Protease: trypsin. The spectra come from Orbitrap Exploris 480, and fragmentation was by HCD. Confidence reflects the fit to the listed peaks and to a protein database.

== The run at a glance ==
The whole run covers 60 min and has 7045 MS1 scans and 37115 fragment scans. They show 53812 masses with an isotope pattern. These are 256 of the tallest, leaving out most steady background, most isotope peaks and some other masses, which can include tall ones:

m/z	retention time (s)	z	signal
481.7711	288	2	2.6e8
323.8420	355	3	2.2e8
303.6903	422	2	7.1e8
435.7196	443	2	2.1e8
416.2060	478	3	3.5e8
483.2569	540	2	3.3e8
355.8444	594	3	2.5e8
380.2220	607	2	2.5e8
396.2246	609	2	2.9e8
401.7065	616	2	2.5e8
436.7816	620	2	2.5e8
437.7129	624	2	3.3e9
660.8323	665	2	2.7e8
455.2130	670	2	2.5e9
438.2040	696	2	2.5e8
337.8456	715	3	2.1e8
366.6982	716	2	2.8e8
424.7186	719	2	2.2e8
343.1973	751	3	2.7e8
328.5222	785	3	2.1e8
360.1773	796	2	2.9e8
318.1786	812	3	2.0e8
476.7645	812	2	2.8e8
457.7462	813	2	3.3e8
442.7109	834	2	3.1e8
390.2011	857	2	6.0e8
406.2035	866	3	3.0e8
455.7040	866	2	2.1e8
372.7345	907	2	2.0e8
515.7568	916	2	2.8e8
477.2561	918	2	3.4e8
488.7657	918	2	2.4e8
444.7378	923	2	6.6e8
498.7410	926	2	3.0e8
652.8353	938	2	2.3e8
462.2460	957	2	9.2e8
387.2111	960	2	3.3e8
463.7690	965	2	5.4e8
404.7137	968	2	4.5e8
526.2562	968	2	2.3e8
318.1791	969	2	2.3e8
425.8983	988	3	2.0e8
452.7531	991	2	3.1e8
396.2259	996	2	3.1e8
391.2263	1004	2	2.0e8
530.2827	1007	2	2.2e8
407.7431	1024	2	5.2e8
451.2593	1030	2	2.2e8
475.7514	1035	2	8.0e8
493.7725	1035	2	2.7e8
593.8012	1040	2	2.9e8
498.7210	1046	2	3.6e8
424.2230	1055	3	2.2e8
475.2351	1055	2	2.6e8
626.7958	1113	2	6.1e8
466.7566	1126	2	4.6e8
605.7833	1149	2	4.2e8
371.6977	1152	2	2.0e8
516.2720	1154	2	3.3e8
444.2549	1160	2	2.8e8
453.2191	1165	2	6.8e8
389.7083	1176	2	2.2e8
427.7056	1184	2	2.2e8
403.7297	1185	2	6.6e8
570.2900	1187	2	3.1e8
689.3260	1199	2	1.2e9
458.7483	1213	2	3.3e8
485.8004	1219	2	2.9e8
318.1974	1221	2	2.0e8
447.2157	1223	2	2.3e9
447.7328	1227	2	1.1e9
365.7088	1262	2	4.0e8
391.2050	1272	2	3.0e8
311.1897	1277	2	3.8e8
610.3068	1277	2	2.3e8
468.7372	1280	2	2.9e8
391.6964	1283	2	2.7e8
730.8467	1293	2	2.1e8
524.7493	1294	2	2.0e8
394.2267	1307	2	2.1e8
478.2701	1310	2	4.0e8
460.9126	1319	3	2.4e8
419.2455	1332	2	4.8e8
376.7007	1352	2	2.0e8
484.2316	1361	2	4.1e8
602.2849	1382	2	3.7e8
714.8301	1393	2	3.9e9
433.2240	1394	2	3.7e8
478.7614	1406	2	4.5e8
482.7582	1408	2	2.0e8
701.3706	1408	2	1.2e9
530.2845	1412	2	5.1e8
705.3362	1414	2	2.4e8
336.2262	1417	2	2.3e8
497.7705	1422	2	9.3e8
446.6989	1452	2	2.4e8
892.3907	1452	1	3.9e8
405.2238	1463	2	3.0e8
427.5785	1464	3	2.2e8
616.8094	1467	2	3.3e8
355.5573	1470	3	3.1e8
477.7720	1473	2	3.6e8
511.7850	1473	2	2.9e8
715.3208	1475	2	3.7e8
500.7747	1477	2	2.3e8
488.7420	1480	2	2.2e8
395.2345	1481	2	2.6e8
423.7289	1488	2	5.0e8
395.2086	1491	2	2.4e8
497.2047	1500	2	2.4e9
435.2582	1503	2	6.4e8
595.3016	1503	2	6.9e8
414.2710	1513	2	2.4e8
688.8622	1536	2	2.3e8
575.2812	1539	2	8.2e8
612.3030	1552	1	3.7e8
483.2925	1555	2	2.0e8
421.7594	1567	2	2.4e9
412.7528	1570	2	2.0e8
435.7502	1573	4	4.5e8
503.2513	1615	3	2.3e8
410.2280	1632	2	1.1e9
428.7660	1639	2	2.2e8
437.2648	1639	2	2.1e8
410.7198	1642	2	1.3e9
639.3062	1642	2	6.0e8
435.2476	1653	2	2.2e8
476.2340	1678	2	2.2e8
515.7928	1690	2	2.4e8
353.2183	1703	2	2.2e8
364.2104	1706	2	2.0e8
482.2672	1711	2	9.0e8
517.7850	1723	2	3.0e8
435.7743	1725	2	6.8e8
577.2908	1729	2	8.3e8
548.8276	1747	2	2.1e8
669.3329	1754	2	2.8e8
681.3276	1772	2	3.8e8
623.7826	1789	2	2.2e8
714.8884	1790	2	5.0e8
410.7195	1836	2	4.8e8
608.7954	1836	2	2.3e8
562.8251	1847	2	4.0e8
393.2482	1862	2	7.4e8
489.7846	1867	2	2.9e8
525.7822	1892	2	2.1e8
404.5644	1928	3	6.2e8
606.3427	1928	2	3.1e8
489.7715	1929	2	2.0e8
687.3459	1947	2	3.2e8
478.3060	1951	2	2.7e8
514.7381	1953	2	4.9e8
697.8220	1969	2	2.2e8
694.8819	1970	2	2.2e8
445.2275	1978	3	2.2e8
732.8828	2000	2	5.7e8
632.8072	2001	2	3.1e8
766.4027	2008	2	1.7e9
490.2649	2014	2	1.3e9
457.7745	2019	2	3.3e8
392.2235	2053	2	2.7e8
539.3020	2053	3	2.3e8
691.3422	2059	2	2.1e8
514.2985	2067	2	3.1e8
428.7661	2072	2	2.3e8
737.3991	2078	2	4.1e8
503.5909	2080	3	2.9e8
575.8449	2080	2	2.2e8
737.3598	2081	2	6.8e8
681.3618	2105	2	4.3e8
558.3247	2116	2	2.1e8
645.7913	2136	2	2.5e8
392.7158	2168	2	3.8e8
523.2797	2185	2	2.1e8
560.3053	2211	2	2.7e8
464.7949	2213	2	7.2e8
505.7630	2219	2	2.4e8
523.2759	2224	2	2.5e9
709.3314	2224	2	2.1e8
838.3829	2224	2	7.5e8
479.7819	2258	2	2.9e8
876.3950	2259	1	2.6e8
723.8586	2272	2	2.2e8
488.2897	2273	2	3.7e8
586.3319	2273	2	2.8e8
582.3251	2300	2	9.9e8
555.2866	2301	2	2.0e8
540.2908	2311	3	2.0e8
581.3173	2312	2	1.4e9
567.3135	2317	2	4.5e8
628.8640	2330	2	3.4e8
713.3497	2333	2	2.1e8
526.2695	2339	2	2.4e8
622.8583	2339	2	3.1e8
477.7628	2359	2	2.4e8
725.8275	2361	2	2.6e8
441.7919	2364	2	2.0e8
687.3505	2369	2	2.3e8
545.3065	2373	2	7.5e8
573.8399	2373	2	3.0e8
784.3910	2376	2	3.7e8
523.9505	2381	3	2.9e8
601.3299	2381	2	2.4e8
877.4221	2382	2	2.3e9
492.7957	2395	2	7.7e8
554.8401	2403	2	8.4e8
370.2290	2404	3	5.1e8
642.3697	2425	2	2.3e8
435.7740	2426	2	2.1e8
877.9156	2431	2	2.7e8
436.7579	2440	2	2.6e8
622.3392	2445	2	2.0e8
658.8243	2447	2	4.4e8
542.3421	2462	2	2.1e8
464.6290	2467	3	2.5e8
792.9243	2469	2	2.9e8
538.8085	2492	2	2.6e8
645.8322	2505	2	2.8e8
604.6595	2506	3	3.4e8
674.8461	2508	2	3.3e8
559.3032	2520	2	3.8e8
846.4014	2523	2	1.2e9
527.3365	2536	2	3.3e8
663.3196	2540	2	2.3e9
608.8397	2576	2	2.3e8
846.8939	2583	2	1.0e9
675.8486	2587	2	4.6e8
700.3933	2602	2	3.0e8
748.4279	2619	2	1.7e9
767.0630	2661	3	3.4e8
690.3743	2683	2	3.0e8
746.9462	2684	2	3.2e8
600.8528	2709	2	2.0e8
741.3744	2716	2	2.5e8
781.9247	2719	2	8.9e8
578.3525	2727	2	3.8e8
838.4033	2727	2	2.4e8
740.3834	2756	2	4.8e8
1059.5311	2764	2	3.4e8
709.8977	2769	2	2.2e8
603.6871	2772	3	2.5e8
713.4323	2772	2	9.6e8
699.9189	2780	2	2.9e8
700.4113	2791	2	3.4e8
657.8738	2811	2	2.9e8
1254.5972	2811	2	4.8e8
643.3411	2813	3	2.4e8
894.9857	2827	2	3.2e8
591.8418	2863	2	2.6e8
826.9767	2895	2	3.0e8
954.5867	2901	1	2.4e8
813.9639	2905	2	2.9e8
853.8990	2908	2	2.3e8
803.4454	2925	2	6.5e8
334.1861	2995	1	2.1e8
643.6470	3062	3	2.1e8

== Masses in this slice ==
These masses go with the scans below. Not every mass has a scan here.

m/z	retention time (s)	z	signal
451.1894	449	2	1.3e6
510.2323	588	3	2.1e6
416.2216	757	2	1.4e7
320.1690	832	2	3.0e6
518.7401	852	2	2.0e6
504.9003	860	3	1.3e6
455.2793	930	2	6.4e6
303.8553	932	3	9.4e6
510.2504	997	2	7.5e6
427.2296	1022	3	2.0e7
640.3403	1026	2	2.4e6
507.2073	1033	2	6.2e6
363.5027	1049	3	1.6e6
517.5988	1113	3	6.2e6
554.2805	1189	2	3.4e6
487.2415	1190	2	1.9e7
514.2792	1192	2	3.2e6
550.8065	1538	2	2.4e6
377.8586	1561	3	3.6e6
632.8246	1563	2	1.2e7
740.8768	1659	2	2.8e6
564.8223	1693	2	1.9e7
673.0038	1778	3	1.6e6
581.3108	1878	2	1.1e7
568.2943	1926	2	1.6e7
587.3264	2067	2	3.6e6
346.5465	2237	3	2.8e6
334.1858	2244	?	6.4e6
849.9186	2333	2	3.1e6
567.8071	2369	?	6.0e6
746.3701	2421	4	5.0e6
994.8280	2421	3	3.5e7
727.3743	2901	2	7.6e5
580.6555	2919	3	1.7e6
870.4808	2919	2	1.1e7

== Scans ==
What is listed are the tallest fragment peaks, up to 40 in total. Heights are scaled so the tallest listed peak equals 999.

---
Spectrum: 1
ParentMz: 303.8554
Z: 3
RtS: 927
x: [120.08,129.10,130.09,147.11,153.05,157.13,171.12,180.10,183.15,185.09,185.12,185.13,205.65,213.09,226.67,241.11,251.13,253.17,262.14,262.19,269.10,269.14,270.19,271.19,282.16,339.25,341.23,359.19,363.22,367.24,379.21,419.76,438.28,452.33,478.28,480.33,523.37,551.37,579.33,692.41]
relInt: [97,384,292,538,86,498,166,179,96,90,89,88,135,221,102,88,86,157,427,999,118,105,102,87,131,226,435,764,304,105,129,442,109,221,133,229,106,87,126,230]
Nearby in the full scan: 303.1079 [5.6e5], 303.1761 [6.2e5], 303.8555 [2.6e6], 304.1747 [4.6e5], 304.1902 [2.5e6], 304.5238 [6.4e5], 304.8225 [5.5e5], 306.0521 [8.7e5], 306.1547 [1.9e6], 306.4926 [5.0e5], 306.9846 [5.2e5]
Fragment assignments: 147.11 y1 +K | 262.14 y2 +D | 359.19 y3 +P | 180.10 y3^2+ | 363.22 y6^2+ +RPL | 419.76 y7^2+ +L | 185.13 b2 +AL | 341.23 b3 +R | 171.12 b3^2+ | 438.28 b4 +P | 551.37 b5 +L | 129.10 y1-H2O | 130.09 y1-NH3 | 157.13 a2 | 523.37 a5 | 185.09 int PD-CO | 213.09 int PD | 270.19 int LR | 367.24 int LRP | 480.33 int LRPL
What it could be: {"ALRPLPDK": "near certain, 99%"}

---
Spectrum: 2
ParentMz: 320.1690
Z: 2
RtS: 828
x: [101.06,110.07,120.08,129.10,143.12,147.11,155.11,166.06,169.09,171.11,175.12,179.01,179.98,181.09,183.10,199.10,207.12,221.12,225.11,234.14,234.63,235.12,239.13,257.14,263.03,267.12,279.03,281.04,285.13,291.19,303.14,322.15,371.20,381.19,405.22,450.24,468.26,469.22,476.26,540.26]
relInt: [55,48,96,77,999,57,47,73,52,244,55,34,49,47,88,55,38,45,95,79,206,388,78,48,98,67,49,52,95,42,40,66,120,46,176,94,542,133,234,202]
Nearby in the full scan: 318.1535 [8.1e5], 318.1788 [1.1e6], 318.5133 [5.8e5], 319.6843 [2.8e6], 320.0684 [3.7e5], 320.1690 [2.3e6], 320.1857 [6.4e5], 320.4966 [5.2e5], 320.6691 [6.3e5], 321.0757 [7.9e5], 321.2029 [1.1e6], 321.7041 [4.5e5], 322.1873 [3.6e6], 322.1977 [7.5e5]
Fragment assignments: no assignments
What it could be: not identified

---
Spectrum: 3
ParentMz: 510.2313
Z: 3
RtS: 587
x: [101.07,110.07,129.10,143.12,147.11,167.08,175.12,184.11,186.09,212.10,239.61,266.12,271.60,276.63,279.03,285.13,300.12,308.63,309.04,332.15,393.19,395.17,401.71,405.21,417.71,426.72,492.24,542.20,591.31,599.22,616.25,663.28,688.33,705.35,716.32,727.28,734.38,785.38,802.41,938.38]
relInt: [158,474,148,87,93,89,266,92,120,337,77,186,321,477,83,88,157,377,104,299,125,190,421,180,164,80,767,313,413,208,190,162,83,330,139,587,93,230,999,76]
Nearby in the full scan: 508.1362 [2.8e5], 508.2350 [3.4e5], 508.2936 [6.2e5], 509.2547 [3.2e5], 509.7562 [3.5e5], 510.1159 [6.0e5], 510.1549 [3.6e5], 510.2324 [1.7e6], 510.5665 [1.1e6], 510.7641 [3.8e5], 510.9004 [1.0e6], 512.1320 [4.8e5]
Fragment assignments: 175.12 y1 +R | 405.21 y3 +TE | 492.24 y4 +S | 591.31 y5 +V | 705.35 y6 +N | 802.41 y7 +P | 401.71 y7^2+ | 266.12 b2 +HQ | 395.17 b3 +E | 542.20 b4 +M[Oxidation] | 271.60 b4^2+ | 599.22 b5 +G | 300.12 b5^2+ | 727.28 b6 +Q | 938.38 b8 +PN | 688.33 y6-NH3 | 785.38 y7-NH3 | 393.19 y7-NH3^2+ | 663.28 b6-CH4SO | 184.11 int PN-CO | 186.09 int GQ | 212.10 int PN | 101.07 immonium Q | 110.07 immonium H
What it could be: {"HQEM[Oxidation]GQPNVSTER": "near certain, 99%"}

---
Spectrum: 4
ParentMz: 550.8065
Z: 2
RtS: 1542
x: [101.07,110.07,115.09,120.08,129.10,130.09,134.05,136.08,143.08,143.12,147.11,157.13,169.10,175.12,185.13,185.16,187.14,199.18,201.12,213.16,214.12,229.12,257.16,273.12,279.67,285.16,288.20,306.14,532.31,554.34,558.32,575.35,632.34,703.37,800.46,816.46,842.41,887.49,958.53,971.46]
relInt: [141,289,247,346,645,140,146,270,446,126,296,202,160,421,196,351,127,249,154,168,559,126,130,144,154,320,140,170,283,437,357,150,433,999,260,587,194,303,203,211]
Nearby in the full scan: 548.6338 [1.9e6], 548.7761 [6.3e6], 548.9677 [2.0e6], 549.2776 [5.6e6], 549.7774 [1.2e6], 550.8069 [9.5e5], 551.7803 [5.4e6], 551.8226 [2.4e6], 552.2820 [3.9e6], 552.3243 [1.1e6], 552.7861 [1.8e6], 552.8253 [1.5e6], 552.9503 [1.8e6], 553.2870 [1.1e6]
Fragment assignments: 175.12 y1 +R | 288.20 y2 +L | 632.34 y5 +TNE | 703.37 y6 +A | 816.46 y7 +L | 887.49 y8 +A | 958.53 y9 +A | 143.08 b2 +AA | 214.12 b3 +A | 285.16 b4 +A | 115.09 a2 | 257.16 a4 | 157.13 int AL-CO | 185.13 int AL
What it could be: {"AAAALATNELR": "near certain, 99%"}

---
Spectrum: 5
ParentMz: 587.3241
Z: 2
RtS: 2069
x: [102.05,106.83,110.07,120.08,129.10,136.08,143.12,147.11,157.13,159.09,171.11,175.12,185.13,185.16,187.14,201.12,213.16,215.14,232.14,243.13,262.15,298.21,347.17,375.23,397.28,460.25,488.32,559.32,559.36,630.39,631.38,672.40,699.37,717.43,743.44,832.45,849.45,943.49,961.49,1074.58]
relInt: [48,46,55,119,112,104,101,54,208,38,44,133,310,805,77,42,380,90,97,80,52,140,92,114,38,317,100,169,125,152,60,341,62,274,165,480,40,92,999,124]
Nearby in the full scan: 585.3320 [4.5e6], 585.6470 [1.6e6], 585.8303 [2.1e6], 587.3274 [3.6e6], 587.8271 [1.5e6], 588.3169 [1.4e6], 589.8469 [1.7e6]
Fragment assignments: 175.12 y1 +R | 262.15 y2 +S | 375.23 y3 +L | 488.32 y4 +I | 559.36 y5 +A | 630.39 y6 +A | 717.43 y7 +S | 832.45 y8 +D | 961.49 y9 +E | 1074.58 y10 +L | 213.16 b2 +VL | 185.16 a2 | 157.13 int AI-CO | 185.13 int AI | 201.12 int LS | 215.14 int LE-CO | 243.13 int LE | 298.21 int AIL | 102.05 immonium E
What it could be: {"VLEDSAAILSR": "very likely, 90%"}

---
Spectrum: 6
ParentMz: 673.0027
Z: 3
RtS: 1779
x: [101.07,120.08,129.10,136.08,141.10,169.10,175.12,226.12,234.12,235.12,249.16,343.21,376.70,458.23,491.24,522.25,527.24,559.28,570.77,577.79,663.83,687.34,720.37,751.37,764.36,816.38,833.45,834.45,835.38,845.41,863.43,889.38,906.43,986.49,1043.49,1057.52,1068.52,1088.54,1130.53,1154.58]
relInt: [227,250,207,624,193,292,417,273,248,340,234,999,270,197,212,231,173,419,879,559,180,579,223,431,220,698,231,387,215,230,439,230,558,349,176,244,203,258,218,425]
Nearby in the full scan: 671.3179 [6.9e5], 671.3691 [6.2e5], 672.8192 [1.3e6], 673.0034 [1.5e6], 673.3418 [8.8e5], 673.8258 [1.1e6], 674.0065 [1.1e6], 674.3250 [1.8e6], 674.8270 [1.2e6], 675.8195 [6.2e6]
Fragment assignments: 175.12 y1 +R | 343.21 y3 +PA | 458.23 y4 +D | 559.28 y5 +T | 687.34 y6 +Q | 816.38 y7 +E | 986.49 y9 +GI | 1057.52 y10 +A | 1154.58 y11 +P | 577.79 y11^2+ | 764.36 b7 | 863.43 b8 +V | 1088.54 b11 +PAG | 845.41 b8-H2O | 141.10 int PA-CO | 169.10 int PA | 226.12 int PAG | 101.07 immonium Q | 136.08 immonium Y
What it could be: {"EKGQTGYVPAGIEQTDPAR": "near certain, 99%"}

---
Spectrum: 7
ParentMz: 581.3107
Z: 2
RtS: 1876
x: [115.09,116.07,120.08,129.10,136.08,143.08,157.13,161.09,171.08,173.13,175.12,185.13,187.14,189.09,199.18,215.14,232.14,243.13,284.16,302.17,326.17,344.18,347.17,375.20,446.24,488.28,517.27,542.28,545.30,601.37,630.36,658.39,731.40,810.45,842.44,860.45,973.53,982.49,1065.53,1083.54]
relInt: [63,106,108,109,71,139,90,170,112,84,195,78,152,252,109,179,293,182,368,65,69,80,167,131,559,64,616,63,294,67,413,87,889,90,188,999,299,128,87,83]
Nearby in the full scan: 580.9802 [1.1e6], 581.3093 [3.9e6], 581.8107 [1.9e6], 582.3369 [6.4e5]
Fragment assignments: 175.12 y1 +R | 375.20 y3 +AE | 446.24 y4 +A | 517.27 y5 +A | 630.36 y6 +L | 731.40 y7 +T | 860.45 y8 +E | 973.53 y9 +I | 189.09 b2 +ST | 302.17 b3 +I | 842.44 y8-H2O | 171.08 b2-H2O | 284.16 b3-H2O | 161.09 a2 | 115.09 int AA-CO | 143.08 int AA | 157.13 int LA-CO | 185.13 int LA | 187.14 int TI-CO | 215.14 int TI | 243.13 int IE | 326.17 int TIE-H2O | 344.18 int TIE
What it could be: {"STIETLAAAER": "near certain, 99%"}

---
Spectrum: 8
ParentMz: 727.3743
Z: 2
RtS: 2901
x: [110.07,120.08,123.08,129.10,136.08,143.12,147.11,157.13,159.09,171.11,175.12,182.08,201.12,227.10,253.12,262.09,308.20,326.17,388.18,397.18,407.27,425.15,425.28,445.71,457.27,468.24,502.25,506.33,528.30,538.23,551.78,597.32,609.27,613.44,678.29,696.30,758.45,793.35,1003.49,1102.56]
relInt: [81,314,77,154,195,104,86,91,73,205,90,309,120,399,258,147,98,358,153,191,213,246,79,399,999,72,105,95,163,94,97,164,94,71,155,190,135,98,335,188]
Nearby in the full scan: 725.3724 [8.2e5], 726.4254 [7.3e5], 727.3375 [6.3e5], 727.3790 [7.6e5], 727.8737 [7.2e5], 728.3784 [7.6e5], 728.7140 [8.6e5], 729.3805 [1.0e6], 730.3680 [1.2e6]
Fragment assignments: 182.08 y1 +Y | 253.12 y2 +A | 758.45 y7 | 262.09 b2 +M[Oxidation]N | 425.15 b3 +Y | 538.23 b4 +L | 609.27 b5 +A | 696.30 b6 +S | 793.35 b7 +P | 1003.49 b9 +PL | 1102.56 b10 +V | 678.29 b6-H2O | 308.20 int PPL | 407.27 int PPLV | 506.33 int PPLVV | 136.08 immonium Y
What it could be: {"M[Oxidation]NYLASPPLVVAY": "near certain, 99%"}

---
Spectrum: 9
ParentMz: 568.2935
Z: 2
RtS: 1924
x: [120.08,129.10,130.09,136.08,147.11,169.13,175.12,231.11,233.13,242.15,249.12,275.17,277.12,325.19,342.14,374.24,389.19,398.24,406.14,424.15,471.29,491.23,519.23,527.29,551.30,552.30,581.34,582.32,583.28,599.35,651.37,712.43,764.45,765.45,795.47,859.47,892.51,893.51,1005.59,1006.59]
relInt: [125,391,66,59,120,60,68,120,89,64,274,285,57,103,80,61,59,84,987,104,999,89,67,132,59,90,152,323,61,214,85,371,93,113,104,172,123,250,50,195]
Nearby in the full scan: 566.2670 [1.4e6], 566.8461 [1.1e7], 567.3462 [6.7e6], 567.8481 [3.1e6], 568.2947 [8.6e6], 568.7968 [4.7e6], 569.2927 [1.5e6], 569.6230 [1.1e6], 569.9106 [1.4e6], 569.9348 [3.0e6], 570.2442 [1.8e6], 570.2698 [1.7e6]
Fragment assignments: 147.11 y1 +K | 275.17 y3 +GA | 374.24 y4 +V | 471.29 y5 +P | 599.35 y6 +Q | 712.43 y7 +I | 859.47 y8 +M[Oxidation] | 277.12 b2 +EF | 424.15 b3 +M[Oxidation] | 129.10 y1-H2O | 130.09 y1-NH3 | 582.32 y6-NH3 | 795.47 y8-CH4SO | 406.14 b3-H2O | 519.23 b4-H2O | 249.12 a2 | 242.15 int IQ | 325.19 int QPV | 389.19 int M[Oxidation]IQ | 120.08 immonium F
What it could be: {"EFM[Oxidation]IQPVGAK": "near certain, 99%"}

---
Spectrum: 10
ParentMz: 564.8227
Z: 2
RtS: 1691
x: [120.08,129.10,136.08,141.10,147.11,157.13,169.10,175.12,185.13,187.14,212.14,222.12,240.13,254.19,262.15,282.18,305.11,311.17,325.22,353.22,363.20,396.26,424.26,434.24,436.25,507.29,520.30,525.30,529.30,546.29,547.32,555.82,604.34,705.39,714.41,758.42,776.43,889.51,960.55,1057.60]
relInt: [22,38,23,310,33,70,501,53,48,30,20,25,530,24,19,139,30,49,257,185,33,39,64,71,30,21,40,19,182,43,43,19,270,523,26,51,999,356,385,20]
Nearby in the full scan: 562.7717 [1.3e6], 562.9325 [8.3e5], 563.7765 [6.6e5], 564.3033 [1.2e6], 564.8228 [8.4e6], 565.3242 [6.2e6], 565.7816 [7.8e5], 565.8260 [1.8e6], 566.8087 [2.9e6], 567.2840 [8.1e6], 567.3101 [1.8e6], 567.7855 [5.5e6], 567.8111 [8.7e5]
Fragment assignments: 175.12 y1 +R | 262.15 y2 +S | 363.20 y3 +T | 434.24 y4 +A | 547.32 y5 +L | 604.34 y6 +G | 705.39 y7 +T | 776.43 y8 +A | 889.51 y9 +I | 960.55 y10 +A | 1057.60 y11 +P | 529.30 y11^2+ | 169.10 b2 +AP | 240.13 b3 +A | 353.22 b4 +I | 424.26 b5 +A | 525.30 b6 +T | 758.42 y8-H2O | 436.25 y9-H2O^2+ | 520.30 y11-H2O^2+ | 222.12 b3-H2O | 507.29 b6-H2O | 141.10 a2 | 212.14 a3 | 325.22 a4 | 396.26 a5 | 555.82 p-H2O^2+ | 157.13 int AI-CO | 185.13 int AI | 282.18 int PAI
What it could be: {"APAIATGLATSR": "near certain, 99%"}

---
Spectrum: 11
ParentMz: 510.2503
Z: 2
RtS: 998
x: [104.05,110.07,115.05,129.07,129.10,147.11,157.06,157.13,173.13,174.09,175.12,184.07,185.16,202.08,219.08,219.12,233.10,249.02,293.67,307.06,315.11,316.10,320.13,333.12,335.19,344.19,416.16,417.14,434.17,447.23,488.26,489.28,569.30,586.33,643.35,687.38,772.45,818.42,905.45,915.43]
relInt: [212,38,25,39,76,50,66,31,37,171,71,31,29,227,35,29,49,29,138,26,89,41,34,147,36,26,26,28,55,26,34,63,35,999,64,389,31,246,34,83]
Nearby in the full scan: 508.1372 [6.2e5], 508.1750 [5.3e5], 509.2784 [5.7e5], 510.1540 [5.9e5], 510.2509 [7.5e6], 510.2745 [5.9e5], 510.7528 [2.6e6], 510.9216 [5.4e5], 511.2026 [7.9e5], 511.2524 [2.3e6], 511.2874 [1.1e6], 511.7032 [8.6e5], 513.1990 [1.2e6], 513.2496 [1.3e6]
Fragment assignments: 175.12 y1 +R | 489.28 y5 | 586.33 y6 +P | 293.67 y6^2+ | 687.38 y7 +T | 344.19 y7^2+ | 818.42 y8 +M | 905.45 y9 +S | 202.08 b2 +NS | 333.12 b3 +M | 434.17 b4 +T | 569.30 y6-NH3 | 335.19 y7-H2O^2+ | 184.07 b2-H2O | 315.11 b3-H2O | 316.10 b3-NH3 | 416.16 b4-H2O | 417.14 b4-NH3 | 174.09 a2 | 219.08 int SM | 233.10 int MT | 320.13 int SMT | 104.05 immonium M
What it could be: {"NSMTPGSGIR": "near certain, 99%"}

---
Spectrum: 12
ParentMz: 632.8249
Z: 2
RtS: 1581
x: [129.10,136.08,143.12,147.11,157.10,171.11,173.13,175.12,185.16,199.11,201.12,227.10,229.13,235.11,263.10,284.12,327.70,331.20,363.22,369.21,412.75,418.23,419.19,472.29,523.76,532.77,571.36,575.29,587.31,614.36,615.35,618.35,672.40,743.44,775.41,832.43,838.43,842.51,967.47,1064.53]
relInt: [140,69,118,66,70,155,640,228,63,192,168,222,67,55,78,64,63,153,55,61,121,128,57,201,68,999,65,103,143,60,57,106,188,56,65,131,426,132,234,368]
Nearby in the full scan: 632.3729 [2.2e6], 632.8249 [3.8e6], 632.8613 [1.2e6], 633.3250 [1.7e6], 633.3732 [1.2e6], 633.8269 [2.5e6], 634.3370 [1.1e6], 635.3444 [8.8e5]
Fragment assignments: 147.11 y1 +K | 331.20 y3 +PS | 418.23 y4 +S | 618.35 y6 +TV | 838.43 y8 +GY | 967.47 y9 +E | 1064.53 y10 +P | 532.77 y10^2+ | 201.12 b2 +SI | 129.10 y1-H2O | 523.76 y10-H2O^2+ | 173.13 a2 | 199.11 int PE-CO | 227.10 int PE | 284.12 int PEG | 136.08 immonium Y
What it could be: {"SIPEGYTVSPSK": "near certain, 99%"}

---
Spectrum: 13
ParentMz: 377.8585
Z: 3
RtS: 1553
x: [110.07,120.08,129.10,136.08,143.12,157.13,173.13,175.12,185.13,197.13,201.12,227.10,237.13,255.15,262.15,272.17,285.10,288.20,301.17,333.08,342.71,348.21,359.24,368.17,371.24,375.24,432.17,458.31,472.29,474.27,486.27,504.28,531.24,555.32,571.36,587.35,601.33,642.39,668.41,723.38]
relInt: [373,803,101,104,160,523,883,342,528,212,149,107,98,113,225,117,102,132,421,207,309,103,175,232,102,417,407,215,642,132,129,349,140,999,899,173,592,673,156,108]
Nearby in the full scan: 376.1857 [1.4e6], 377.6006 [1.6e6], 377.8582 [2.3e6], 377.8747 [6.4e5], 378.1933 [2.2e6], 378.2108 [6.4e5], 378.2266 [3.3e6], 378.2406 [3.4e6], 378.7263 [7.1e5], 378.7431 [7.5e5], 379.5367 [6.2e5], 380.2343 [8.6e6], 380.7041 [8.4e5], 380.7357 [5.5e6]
Fragment assignments: 175.12 y1 +R | 262.15 y2 +S | 375.24 y3 +L | 504.28 y4 +E | 601.33 y5 +P | 301.17 y5^2+ | 432.17 b3 +FM[Oxidation]H | 531.24 b4 +V | 486.27 y4-H2O | 368.17 b3-CH4SO | 110.07 immonium H | 120.08 immonium F
What it could be: {"FM[Oxidation]HVPELSR": "near certain, 99%"}

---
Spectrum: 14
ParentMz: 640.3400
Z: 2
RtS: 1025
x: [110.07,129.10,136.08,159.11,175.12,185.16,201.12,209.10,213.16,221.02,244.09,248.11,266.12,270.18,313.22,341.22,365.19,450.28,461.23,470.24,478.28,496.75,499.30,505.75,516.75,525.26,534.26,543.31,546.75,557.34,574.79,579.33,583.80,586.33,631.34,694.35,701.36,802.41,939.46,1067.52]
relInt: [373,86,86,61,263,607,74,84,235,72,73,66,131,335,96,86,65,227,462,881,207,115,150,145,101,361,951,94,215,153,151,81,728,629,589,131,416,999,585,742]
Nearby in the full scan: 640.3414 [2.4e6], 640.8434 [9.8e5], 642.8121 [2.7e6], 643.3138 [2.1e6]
Fragment assignments: 175.12 y1 +R | 499.30 y4 +PNL | 586.33 y5 +S | 701.36 y6 +D | 802.41 y7 +T | 939.46 y8 +H | 470.24 y8^2+ | 505.75 y9^2+ +A | 1067.52 y10 +G | 534.26 y10^2+ | 583.80 y11^2+ +V | 213.16 b2 +IV | 270.18 b3 +G | 341.22 b4 +A | 478.28 b5 +H | 579.33 b6 +T | 694.35 b7 +D | 496.75 b10^2+ +SPN | 461.23 y8-H2O^2+ | 525.26 y10-H2O^2+ | 574.79 y11-H2O^2+ | 185.16 a2 | 313.22 a4 | 450.28 a5 | 631.34 p-H2O^2+ | 209.10 int AH | 266.12 int GAH | 365.19 int VGAH | 110.07 immonium H
What it could be: {"IVGAHTDSPNLR": "near certain, 99%"}

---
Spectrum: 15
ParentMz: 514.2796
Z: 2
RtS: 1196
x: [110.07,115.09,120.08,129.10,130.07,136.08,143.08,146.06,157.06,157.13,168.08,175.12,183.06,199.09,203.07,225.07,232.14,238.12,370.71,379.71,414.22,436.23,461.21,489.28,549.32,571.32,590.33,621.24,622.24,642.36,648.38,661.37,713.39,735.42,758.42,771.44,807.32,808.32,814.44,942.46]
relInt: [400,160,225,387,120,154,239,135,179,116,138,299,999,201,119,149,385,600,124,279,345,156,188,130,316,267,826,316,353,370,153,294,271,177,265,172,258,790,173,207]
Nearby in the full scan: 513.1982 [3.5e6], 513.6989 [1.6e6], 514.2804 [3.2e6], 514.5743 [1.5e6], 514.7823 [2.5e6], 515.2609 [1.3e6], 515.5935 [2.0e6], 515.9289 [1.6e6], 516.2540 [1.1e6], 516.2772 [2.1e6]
Fragment assignments: 175.12 y1 +R | 571.32 y5 | 642.36 y6 +A | 713.39 y7 +A | 814.44 y8 +T | 143.08 b2 +AA | 115.09 a2
What it could be: {"AAATAAGELPR": "near certain, 99%"}
Likely also present: SDDTHNHSVLFNR, charge 3, m/z 514.57; its peaks: 203.07 b2 | 436.23 y3 | 549.32 y4 | 648.38 y5 | 735.42 y6

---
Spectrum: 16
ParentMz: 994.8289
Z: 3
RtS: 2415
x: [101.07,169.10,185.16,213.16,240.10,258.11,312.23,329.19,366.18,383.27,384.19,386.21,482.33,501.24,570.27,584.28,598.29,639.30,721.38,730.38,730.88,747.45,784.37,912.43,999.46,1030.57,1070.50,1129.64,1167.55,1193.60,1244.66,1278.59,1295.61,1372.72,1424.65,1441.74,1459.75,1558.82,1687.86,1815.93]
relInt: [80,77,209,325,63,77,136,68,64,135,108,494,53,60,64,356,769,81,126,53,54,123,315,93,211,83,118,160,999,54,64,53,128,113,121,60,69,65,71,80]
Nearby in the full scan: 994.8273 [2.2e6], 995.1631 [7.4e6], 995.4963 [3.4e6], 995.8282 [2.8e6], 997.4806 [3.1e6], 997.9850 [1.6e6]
Fragment assignments: 329.19 y3 +PGR | 386.21 y4 +G | 501.24 y5 +D | 598.29 y6 +P | 784.37 y7 +W | 912.43 y8 +Q | 999.46 y9 +S | 1070.50 y10 +A | 1167.55 y11 +P | 584.28 y11^2+ | 213.16 b2 +VL | 312.23 b3 +V | 383.27 b4 +A | 482.33 b5 +V | 747.45 b7 +QH | 1030.57 b10 +PGE | 1129.64 b11 +V | 1244.66 b12 +D | 1372.72 b14 +GA | 1459.75 b15 +S | 730.38 b15^2+ | 1558.82 b16 +V | 1687.86 b17 +E | 1441.74 b15-H2O | 721.38 b15-H2O^2+ | 185.16 a2 | 169.10 int PA | 384.19 int PASQ | 570.27 int PASQW | 101.07 immonium Q | 730.88 b15^2+ M+1
What it could be: {"VLVAVQHPGEVDGASVEKPASQWPDGPGR": "very likely, 90%"}

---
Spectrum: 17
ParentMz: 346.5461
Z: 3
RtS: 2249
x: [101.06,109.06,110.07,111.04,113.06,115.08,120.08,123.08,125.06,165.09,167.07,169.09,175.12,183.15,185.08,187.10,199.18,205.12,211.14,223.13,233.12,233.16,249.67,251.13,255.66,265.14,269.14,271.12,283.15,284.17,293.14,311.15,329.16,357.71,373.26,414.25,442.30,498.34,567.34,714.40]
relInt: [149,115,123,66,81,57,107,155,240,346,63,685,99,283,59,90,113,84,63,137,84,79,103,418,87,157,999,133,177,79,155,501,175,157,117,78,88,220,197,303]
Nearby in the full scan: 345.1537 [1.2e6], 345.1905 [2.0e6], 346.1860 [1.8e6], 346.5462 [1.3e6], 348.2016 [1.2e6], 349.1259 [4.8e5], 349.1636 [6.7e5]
Fragment assignments: 175.12 y1 +R | 373.26 y3 +VV | 255.66 y4^2+ +H | 567.34 y5 +G | 284.17 y5^2+ | 714.40 y6 +F | 357.71 y6^2+ | 414.25 y7^2+ +I | 211.14 b2 +PI | 183.15 a2 | 110.07 immonium H | 120.08 immonium F
What it could be: {"PIIFGHVVR": "near certain, 99%"}

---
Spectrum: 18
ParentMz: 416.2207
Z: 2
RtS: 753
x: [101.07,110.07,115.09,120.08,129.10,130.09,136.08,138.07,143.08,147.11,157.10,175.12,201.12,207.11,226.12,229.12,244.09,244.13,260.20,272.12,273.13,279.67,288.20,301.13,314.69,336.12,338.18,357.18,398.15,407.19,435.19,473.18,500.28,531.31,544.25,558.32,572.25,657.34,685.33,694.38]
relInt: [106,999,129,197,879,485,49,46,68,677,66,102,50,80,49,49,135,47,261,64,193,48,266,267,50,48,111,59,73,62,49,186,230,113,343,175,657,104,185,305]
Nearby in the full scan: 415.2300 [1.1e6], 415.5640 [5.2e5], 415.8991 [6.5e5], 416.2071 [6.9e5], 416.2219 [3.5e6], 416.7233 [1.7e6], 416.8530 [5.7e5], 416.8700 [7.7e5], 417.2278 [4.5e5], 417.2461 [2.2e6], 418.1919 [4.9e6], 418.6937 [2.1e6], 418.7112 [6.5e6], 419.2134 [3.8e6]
Fragment assignments: 147.11 y1 +K | 260.20 y2 +L | 531.31 y5 +DGV | 694.38 y6 +Y | 301.13 b2 +HY | 473.18 b4 +DG | 572.25 b5 +V | 685.33 b6 +L | 129.10 y1-H2O | 130.09 y1-NH3 | 398.15 b3-H2O | 273.13 a2 | 544.25 a5 | 657.34 a6 | 157.10 int GV | 272.12 int DGV | 336.12 int YDG | 435.19 int YDGV | 110.07 immonium H | 136.08 immonium Y
What it could be: {"HYDGVLK": "near certain, 99%"}

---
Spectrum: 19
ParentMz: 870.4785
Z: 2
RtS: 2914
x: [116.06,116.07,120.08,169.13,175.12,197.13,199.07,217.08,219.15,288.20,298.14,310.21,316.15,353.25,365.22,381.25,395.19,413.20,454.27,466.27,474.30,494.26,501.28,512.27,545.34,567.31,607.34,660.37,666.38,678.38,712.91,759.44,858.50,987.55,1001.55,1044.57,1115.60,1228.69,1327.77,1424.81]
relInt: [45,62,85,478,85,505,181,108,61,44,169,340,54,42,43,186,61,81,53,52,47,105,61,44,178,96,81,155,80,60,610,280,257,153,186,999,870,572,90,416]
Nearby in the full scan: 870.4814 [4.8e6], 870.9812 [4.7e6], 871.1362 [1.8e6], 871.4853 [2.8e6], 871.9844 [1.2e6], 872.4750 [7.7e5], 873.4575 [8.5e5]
Fragment assignments: 175.12 y1 +R | 288.20 y2 +L | 474.30 y4 +SV | 545.34 y5 +A | 660.37 y6 +D | 759.44 y7 +V | 858.50 y8 +V | 987.55 y9 +E | 1044.57 y10 +G | 1115.60 y11 +A | 1228.69 y12 +L | 1327.77 y13 +V | 1424.81 y14 +P | 712.91 y14^2+ | 217.08 b2 +ES | 316.15 b3 +V | 413.20 b4 +P | 512.27 b5 +V | 199.07 b2-H2O | 298.14 b3-H2O | 395.19 b4-H2O | 494.26 b5-H2O | 607.34 b6-H2O | 678.38 b7-H2O | 169.13 int VP-CO | 197.13 int VP | 310.21 int PVL | 381.25 int PVLA | 567.31 int PVLAGE
What it could be: {"ESVPVLAGEVVDASVLR": "near certain, 99%"}

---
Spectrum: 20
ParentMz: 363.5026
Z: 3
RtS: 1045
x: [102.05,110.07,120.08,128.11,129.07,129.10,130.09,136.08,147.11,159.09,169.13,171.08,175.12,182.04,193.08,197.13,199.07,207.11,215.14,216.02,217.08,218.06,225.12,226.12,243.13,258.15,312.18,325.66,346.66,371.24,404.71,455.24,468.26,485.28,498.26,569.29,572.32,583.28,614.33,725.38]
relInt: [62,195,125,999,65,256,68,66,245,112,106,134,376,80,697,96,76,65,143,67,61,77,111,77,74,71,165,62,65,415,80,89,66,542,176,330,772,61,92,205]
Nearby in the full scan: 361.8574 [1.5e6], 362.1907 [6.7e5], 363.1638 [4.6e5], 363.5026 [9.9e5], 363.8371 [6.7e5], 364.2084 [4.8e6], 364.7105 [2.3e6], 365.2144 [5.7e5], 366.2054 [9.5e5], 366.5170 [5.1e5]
Fragment assignments: 175.12 y1 +R | 312.18 y2 +H | 498.26 y3 +W | 569.29 y4 +A | 725.38 y6 +GV | 217.08 b2 +TD | 199.07 b2-H2O | 110.07 immonium H | 159.09 immonium W
What it could be: {"TDM[Oxidation]GVAWHR": "near certain, 99%"}

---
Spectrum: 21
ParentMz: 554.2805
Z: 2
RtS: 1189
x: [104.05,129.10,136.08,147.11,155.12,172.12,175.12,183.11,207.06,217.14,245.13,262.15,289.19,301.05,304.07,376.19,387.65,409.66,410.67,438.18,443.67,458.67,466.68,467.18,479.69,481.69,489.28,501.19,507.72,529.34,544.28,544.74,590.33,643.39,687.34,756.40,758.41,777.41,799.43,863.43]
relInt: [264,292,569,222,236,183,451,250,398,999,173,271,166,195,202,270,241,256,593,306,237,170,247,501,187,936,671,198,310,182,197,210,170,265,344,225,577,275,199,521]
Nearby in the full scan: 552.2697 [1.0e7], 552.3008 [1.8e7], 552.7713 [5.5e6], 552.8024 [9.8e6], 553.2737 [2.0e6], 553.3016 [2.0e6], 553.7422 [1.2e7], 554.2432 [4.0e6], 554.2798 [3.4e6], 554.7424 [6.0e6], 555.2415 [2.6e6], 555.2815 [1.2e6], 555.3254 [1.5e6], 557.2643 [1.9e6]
Fragment assignments: 147.11 y1 +K | 289.19 y3 +AA | 863.43 y8 | 245.13 b2 +ML | 129.10 y1-H2O | 799.43 y8-CH4SO | 217.14 a2 | 104.05 immonium M
What it could be: {"MLEQM[Oxidation]GIAAK": "very likely, 90%"}

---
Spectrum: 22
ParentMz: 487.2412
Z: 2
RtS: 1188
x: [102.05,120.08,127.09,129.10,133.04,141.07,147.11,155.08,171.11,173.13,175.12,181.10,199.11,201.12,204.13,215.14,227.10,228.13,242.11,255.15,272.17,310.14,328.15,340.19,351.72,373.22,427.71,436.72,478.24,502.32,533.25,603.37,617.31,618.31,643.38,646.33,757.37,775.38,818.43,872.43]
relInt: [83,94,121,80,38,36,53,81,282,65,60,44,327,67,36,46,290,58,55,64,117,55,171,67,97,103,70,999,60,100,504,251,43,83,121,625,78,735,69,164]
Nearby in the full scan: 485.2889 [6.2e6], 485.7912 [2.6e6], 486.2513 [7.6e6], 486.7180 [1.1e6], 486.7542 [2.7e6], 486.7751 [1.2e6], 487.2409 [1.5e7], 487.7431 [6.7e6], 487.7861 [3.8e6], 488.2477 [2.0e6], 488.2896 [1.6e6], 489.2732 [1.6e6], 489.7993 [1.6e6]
Fragment assignments: 175.12 y1 +R | 272.17 y2 +P | 373.22 y3 +T | 533.25 y4 +C[Carbamidomethyl] | 646.33 y5 +I | 775.38 y6 +E | 872.43 y7 +P | 436.72 y7^2+ | 199.11 b2 +TP | 328.15 b3 +E | 255.15 y2-NH3 | 757.37 y6-H2O | 427.71 y7-H2O^2+ | 181.10 b2-H2O | 310.14 b3-H2O | 171.11 a2 | 478.24 p-H2O^2+ | 227.10 int PE | 340.19 int PEI | 102.05 immonium E | 133.04 immonium C(cam)
What it could be: {"TPEIC[Carbamidomethyl]TPR": "near certain, 99%"}

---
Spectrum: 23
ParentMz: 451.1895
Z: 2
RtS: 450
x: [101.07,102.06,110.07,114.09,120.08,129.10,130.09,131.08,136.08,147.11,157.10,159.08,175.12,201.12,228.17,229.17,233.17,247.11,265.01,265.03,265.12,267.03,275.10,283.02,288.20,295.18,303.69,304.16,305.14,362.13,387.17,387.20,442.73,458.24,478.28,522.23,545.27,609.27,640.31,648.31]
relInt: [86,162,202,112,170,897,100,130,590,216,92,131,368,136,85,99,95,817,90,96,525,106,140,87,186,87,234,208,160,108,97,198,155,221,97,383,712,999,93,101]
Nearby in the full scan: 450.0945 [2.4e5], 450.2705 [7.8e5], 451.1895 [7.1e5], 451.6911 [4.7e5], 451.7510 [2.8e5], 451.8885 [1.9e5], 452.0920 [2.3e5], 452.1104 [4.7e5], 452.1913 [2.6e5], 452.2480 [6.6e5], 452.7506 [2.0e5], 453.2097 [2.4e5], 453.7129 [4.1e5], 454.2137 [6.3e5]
Fragment assignments: 175.12 y1 +R | 304.16 y2 +E | 522.23 y4 +AM[Oxidation] | 609.27 y5 +S | 305.14 y5^2+ | 387.20 y3-CH4SO | 458.24 y4-CH4SO | 545.27 y5-CH4SO | 275.10 b2-H2O | 362.13 b3-H2O | 102.06 a1 | 265.12 a2 | 136.08 immonium Y
What it could be: {"EYSAM[Oxidation]ER": "very likely, 95%"}

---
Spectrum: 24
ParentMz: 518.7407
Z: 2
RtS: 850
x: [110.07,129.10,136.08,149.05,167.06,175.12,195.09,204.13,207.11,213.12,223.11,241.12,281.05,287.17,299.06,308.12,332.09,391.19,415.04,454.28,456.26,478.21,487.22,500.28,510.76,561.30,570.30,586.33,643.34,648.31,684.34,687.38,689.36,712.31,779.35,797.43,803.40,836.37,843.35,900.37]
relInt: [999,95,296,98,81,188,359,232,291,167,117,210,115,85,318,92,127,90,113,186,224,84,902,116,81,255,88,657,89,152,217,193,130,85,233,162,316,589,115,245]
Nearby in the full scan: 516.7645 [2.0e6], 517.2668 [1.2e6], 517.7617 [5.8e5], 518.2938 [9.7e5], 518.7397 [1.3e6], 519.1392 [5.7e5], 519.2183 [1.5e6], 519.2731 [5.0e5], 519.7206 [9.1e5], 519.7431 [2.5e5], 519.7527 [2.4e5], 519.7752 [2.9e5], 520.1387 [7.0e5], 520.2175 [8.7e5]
Relative to scan 11, this peptide measures about 16.98 Da heavier. The peaks in common include scan 11's y1, y6 and y7.
Fragment assignments: 175.12 y1 +R | 586.33 y6 | 687.38 y7 +T | 332.09 b3-H2O
What it could be: {"N[Deamidated]SM[Oxidation]TPGSGIR": "likely, 70%", "none of these": "long shot, 30%"}

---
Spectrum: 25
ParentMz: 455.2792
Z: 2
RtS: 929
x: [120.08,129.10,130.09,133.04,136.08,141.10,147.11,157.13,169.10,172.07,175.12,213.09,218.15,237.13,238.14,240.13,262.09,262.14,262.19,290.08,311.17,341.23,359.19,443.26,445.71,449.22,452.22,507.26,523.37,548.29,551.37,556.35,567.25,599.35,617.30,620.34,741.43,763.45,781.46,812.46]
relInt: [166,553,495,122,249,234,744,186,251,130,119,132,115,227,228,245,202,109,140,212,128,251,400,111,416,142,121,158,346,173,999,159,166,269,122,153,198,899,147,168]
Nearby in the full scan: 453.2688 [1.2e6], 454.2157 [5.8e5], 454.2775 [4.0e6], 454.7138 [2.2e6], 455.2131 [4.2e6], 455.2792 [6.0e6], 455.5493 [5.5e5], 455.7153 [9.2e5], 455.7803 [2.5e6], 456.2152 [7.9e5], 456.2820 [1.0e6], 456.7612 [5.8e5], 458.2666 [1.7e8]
Same neutral mass as scan 1, in a different charge state and at about the same time. The peaks in common include scan 1's b3, b5, y1, y2 and y3.
Fragment assignments: 147.11 y1 +K | 262.14 y2 +D | 359.19 y3 +P | 341.23 b3 +ALR | 551.37 b5 +PL | 763.45 b7 +PD | 129.10 y1-H2O | 130.09 y1-NH3 | 157.13 a2 | 523.37 a5
What it could be: {"ALRPLPDK": "near certain, 99%"}

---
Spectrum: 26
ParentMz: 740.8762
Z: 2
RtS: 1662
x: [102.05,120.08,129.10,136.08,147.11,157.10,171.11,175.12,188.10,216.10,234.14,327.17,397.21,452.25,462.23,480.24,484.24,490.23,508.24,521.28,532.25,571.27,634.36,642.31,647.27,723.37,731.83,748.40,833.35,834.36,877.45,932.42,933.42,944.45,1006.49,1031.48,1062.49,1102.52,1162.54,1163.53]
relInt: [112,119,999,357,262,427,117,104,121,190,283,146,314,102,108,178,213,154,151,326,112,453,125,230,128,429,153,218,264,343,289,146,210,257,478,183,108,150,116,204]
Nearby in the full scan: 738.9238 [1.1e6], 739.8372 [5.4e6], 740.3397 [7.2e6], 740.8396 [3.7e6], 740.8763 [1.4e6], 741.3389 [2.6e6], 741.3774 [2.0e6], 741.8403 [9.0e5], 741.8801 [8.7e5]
Fragment assignments: no assignments
What it could be: not identified

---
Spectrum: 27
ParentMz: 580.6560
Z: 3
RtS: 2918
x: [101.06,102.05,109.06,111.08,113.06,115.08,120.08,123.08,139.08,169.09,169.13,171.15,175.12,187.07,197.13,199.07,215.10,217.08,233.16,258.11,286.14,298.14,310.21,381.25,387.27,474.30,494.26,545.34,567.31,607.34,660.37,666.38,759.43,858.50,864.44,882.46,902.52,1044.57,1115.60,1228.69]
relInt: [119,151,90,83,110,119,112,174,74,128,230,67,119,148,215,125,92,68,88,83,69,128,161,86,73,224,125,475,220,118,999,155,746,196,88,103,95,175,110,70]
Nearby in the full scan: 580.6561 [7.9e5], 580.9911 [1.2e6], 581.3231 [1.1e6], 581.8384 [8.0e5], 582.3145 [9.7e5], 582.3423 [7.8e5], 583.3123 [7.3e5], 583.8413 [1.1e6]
Same neutral mass as scan 19, in a different charge state and at about the same time. Shared peaks include scan 19's y4, y5, y6, y7, y8, y10, y11 and y12.
Fragment assignments: 175.12 y1 +R | 387.27 y3 +VL | 474.30 y4 +S | 545.34 y5 +A | 660.37 y6 +D | 759.43 y7 +V | 858.50 y8 +V | 1044.57 y10 +GE | 1115.60 y11 +A | 1228.69 y12 +L | 217.08 b2 +ES | 882.46 b9 | 199.07 b2-H2O | 298.14 b3-H2O | 494.26 b5-H2O | 607.34 b6-H2O | 864.44 b9-H2O | 102.05 a1 | 169.13 int VP-CO | 187.07 int GE | 197.13 int VP | 215.10 int VD | 258.11 int AGE | 286.14 int GEV | 310.21 int PVL | 381.25 int PVLA | 567.31 int PVLAGE
What it could be: {"ESVPVLAGEVVDASVLR": "near certain, 99%"}

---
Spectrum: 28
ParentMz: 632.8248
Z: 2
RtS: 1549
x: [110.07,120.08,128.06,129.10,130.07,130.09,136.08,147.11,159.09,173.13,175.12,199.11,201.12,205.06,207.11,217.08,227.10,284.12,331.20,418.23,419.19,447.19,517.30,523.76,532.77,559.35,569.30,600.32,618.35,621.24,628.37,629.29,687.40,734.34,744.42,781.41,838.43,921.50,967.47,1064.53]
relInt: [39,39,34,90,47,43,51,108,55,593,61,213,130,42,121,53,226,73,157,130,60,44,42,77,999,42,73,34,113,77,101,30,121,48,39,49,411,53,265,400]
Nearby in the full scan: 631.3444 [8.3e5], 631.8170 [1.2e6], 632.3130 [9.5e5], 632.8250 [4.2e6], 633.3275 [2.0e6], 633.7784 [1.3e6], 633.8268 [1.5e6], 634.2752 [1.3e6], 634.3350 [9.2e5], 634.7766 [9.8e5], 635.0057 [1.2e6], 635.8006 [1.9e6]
The same precursor as scan 12. Recurring here: scan 12's y1, y3, y4, y6, y8, y9, y10 and y10^2+.
Fragment assignments: 147.11 y1 +K | 331.20 y3 +PS | 418.23 y4 +S | 517.30 y5 +V | 618.35 y6 +T | 781.41 y7 +Y | 838.43 y8 +G | 967.47 y9 +E | 1064.53 y10 +P | 532.77 y10^2+ | 201.12 b2 +SI | 129.10 y1-H2O | 130.09 y1-NH3 | 523.76 y10-H2O^2+ | 629.29 b6-H2O | 173.13 a2 | 199.11 int PE-CO | 227.10 int PE | 284.12 int PEG | 447.19 int PEGY | 136.08 immonium Y
What it could be: {"SIPEGYTVSPSK": "near certain, 99%"}

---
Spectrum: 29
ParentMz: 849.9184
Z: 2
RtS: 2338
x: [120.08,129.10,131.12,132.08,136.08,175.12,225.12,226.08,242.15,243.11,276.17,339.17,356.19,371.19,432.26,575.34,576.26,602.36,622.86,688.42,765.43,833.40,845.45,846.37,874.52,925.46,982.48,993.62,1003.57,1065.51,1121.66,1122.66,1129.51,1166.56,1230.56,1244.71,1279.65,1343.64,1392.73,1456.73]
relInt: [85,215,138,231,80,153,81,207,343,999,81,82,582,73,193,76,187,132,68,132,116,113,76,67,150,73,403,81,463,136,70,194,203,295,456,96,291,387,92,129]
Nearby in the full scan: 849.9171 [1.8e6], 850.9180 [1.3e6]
Fragment assignments: 175.12 y1 +R | 276.17 y2 +T | 432.26 y4 +GV | 602.36 y6 +GI | 765.43 y7 +Y | 925.46 y8 +C[Carbamidomethyl] | 982.48 y9 +G | 1129.51 y10 +M[Oxidation] | 1230.56 y11 +T | 1343.64 y12 +L | 1456.73 y13 +I | 243.11 b2 +NQ | 356.19 b3 +I | 1065.51 y10-CH4SO | 1166.56 y11-CH4SO | 1279.65 y12-CH4SO | 1392.73 y13-CH4SO | 226.08 b2-NH3 | 339.17 b3-NH3 | 242.15 int QI | 136.08 immonium Y
What it could be: {"NQILTM[Oxidation]GC[Carbamidomethyl]YGIGVTR": "near certain, 99%"}

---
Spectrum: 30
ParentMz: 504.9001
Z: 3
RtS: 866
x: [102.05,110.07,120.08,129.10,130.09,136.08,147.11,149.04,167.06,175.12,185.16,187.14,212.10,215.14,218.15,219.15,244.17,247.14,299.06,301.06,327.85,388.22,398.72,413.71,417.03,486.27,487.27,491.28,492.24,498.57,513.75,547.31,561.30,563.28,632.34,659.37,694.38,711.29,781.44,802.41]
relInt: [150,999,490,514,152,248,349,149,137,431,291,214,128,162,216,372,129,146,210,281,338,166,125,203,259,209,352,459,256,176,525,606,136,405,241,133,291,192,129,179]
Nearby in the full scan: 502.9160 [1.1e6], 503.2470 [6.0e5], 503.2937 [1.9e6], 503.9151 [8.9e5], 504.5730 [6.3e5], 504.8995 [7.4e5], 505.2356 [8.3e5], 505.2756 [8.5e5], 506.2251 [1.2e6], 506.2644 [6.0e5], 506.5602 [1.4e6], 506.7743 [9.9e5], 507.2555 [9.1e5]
Compared with scan 3, the neutral mass is about 15.99 Da lighter. Shared peaks include scan 3's y1, y4 and y7. Moved by the same mass: that scan's b6 to 711.29.
Fragment assignments: 175.12 y1 +R | 492.24 y4 +STE | 802.41 y7 +PNV | 711.29 b6 | 102.05 immonium E | 110.07 immonium H
What it could be: {"HQEMGQPNVSTER": "very likely, 90%"}

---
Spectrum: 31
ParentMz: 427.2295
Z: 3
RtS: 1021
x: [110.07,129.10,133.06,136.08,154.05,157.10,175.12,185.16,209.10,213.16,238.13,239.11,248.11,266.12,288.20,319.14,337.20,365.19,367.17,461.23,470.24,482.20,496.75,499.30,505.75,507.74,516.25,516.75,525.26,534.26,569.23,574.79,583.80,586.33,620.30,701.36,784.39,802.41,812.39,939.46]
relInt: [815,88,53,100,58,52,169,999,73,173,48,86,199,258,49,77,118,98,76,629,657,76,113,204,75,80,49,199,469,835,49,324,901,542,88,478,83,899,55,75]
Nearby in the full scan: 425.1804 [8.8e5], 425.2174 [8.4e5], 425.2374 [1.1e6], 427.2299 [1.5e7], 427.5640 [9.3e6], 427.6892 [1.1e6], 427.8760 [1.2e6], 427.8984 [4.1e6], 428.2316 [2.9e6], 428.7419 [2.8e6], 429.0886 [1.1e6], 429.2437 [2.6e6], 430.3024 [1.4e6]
The same neutral mass as scan 14, in a different charge state and at about the same time. The peaks in common include scan 14's y5, y6, y7, y8, y8^2+, y9^2+, y10^2+ and y11^2+.
Fragment assignments: 175.12 y1 +R | 288.20 y2 +L | 499.30 y4 +PN | 586.33 y5 +S | 701.36 y6 +D | 802.41 y7 +T | 939.46 y8 +H | 470.24 y8^2+ | 505.75 y9^2+ +A | 534.26 y10^2+ +G | 583.80 y11^2+ +V | 213.16 b2 +IV | 496.75 b10^2+ | 784.39 y7-H2O | 461.23 y8-H2O^2+ | 525.26 y10-H2O^2+ | 574.79 y11-H2O^2+ | 185.16 a2 | 129.10 int VG-CO | 157.10 int VG | 209.10 int AH | 239.11 int HT | 266.12 int GAH | 365.19 int VGAH | 367.17 int GAHT | 110.07 immonium H
What it could be: {"IVGAHTDSPNLR": "near certain, 99%"}

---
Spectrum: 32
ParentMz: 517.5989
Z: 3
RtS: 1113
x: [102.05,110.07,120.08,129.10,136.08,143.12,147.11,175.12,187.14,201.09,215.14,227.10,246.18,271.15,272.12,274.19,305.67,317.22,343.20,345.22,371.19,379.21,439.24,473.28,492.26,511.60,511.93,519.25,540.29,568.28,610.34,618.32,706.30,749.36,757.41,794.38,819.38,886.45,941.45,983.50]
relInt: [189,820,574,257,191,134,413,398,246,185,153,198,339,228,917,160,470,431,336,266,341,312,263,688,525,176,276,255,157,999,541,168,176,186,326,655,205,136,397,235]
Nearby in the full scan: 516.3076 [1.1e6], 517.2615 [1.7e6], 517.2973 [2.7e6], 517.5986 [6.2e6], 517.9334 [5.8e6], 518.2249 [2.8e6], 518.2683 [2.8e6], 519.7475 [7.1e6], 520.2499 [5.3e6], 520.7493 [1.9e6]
Fragment assignments: 175.12 y1 +R | 274.19 y2 +V | 345.22 y3 +A | 473.28 y4 +Q | 610.34 y5 +H | 305.67 y5^2+ | 757.41 y6 +F | 379.21 y6^2+ | 886.45 y7 +E | 983.50 y8 +P | 492.26 y8^2+ | 271.15 b2 +RN | 439.24 b4 +PA | 568.28 b5 +E | 794.38 b7 +PE | 941.45 b8 +F | 511.60 p-H2O^3+ | 511.93 p-NH3^3+ | 201.09 int AE | 227.10 int EP | 102.05 immonium E | 110.07 immonium H | 120.08 immonium F
What it could be: {"RNPAEPEFHQAVR": "near certain, 99%"}

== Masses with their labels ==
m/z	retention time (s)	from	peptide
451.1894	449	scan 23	EYSAM[Oxidation]ER
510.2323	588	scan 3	HQEM[Oxidation]GQPNVSTER
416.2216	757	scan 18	HYDGVLK
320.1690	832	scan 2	unknown
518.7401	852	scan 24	N[Deamidated]SM[Oxidation]TPGSGIR (uncertain)
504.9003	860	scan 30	HQEMGQPNVSTER
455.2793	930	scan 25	ALRPLPDK
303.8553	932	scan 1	ALRPLPDK
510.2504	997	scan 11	NSMTPGSGIR
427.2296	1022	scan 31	IVGAHTDSPNLR
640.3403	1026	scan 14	IVGAHTDSPNLR
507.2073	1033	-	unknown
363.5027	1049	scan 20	TDM[Oxidation]GVAWHR
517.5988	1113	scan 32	RNPAEPEFHQAVR
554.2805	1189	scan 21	MLEQM[Oxidation]GIAAK
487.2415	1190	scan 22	TPEIC[Carbamidomethyl]TPR
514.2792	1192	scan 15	AAATAAGELPR
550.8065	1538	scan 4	AAAALATNELR
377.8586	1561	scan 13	FM[Oxidation]HVPELSR
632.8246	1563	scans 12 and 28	SIPEGYTVSPSK
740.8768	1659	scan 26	unknown
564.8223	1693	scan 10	APAIATGLATSR
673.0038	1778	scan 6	EKGQTGYVPAGIEQTDPAR
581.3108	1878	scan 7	STIETLAAAER
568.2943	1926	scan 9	EFM[Oxidation]IQPVGAK
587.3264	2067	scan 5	VLEDSAAILSR
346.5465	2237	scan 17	PIIFGHVVR
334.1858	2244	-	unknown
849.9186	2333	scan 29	NQILTM[Oxidation]GC[Carbamidomethyl]YGIGVTR
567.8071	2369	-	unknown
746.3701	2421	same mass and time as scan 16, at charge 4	VLVAVQHPGEVDGASVEKPASQWPDGPGR
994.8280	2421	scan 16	VLVAVQHPGEVDGASVEKPASQWPDGPGR
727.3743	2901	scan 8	M[Oxidation]NYLASPPLVVAY
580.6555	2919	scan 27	ESVPVLAGEVVDASVLR
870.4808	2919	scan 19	ESVPVLAGEVVDASVLR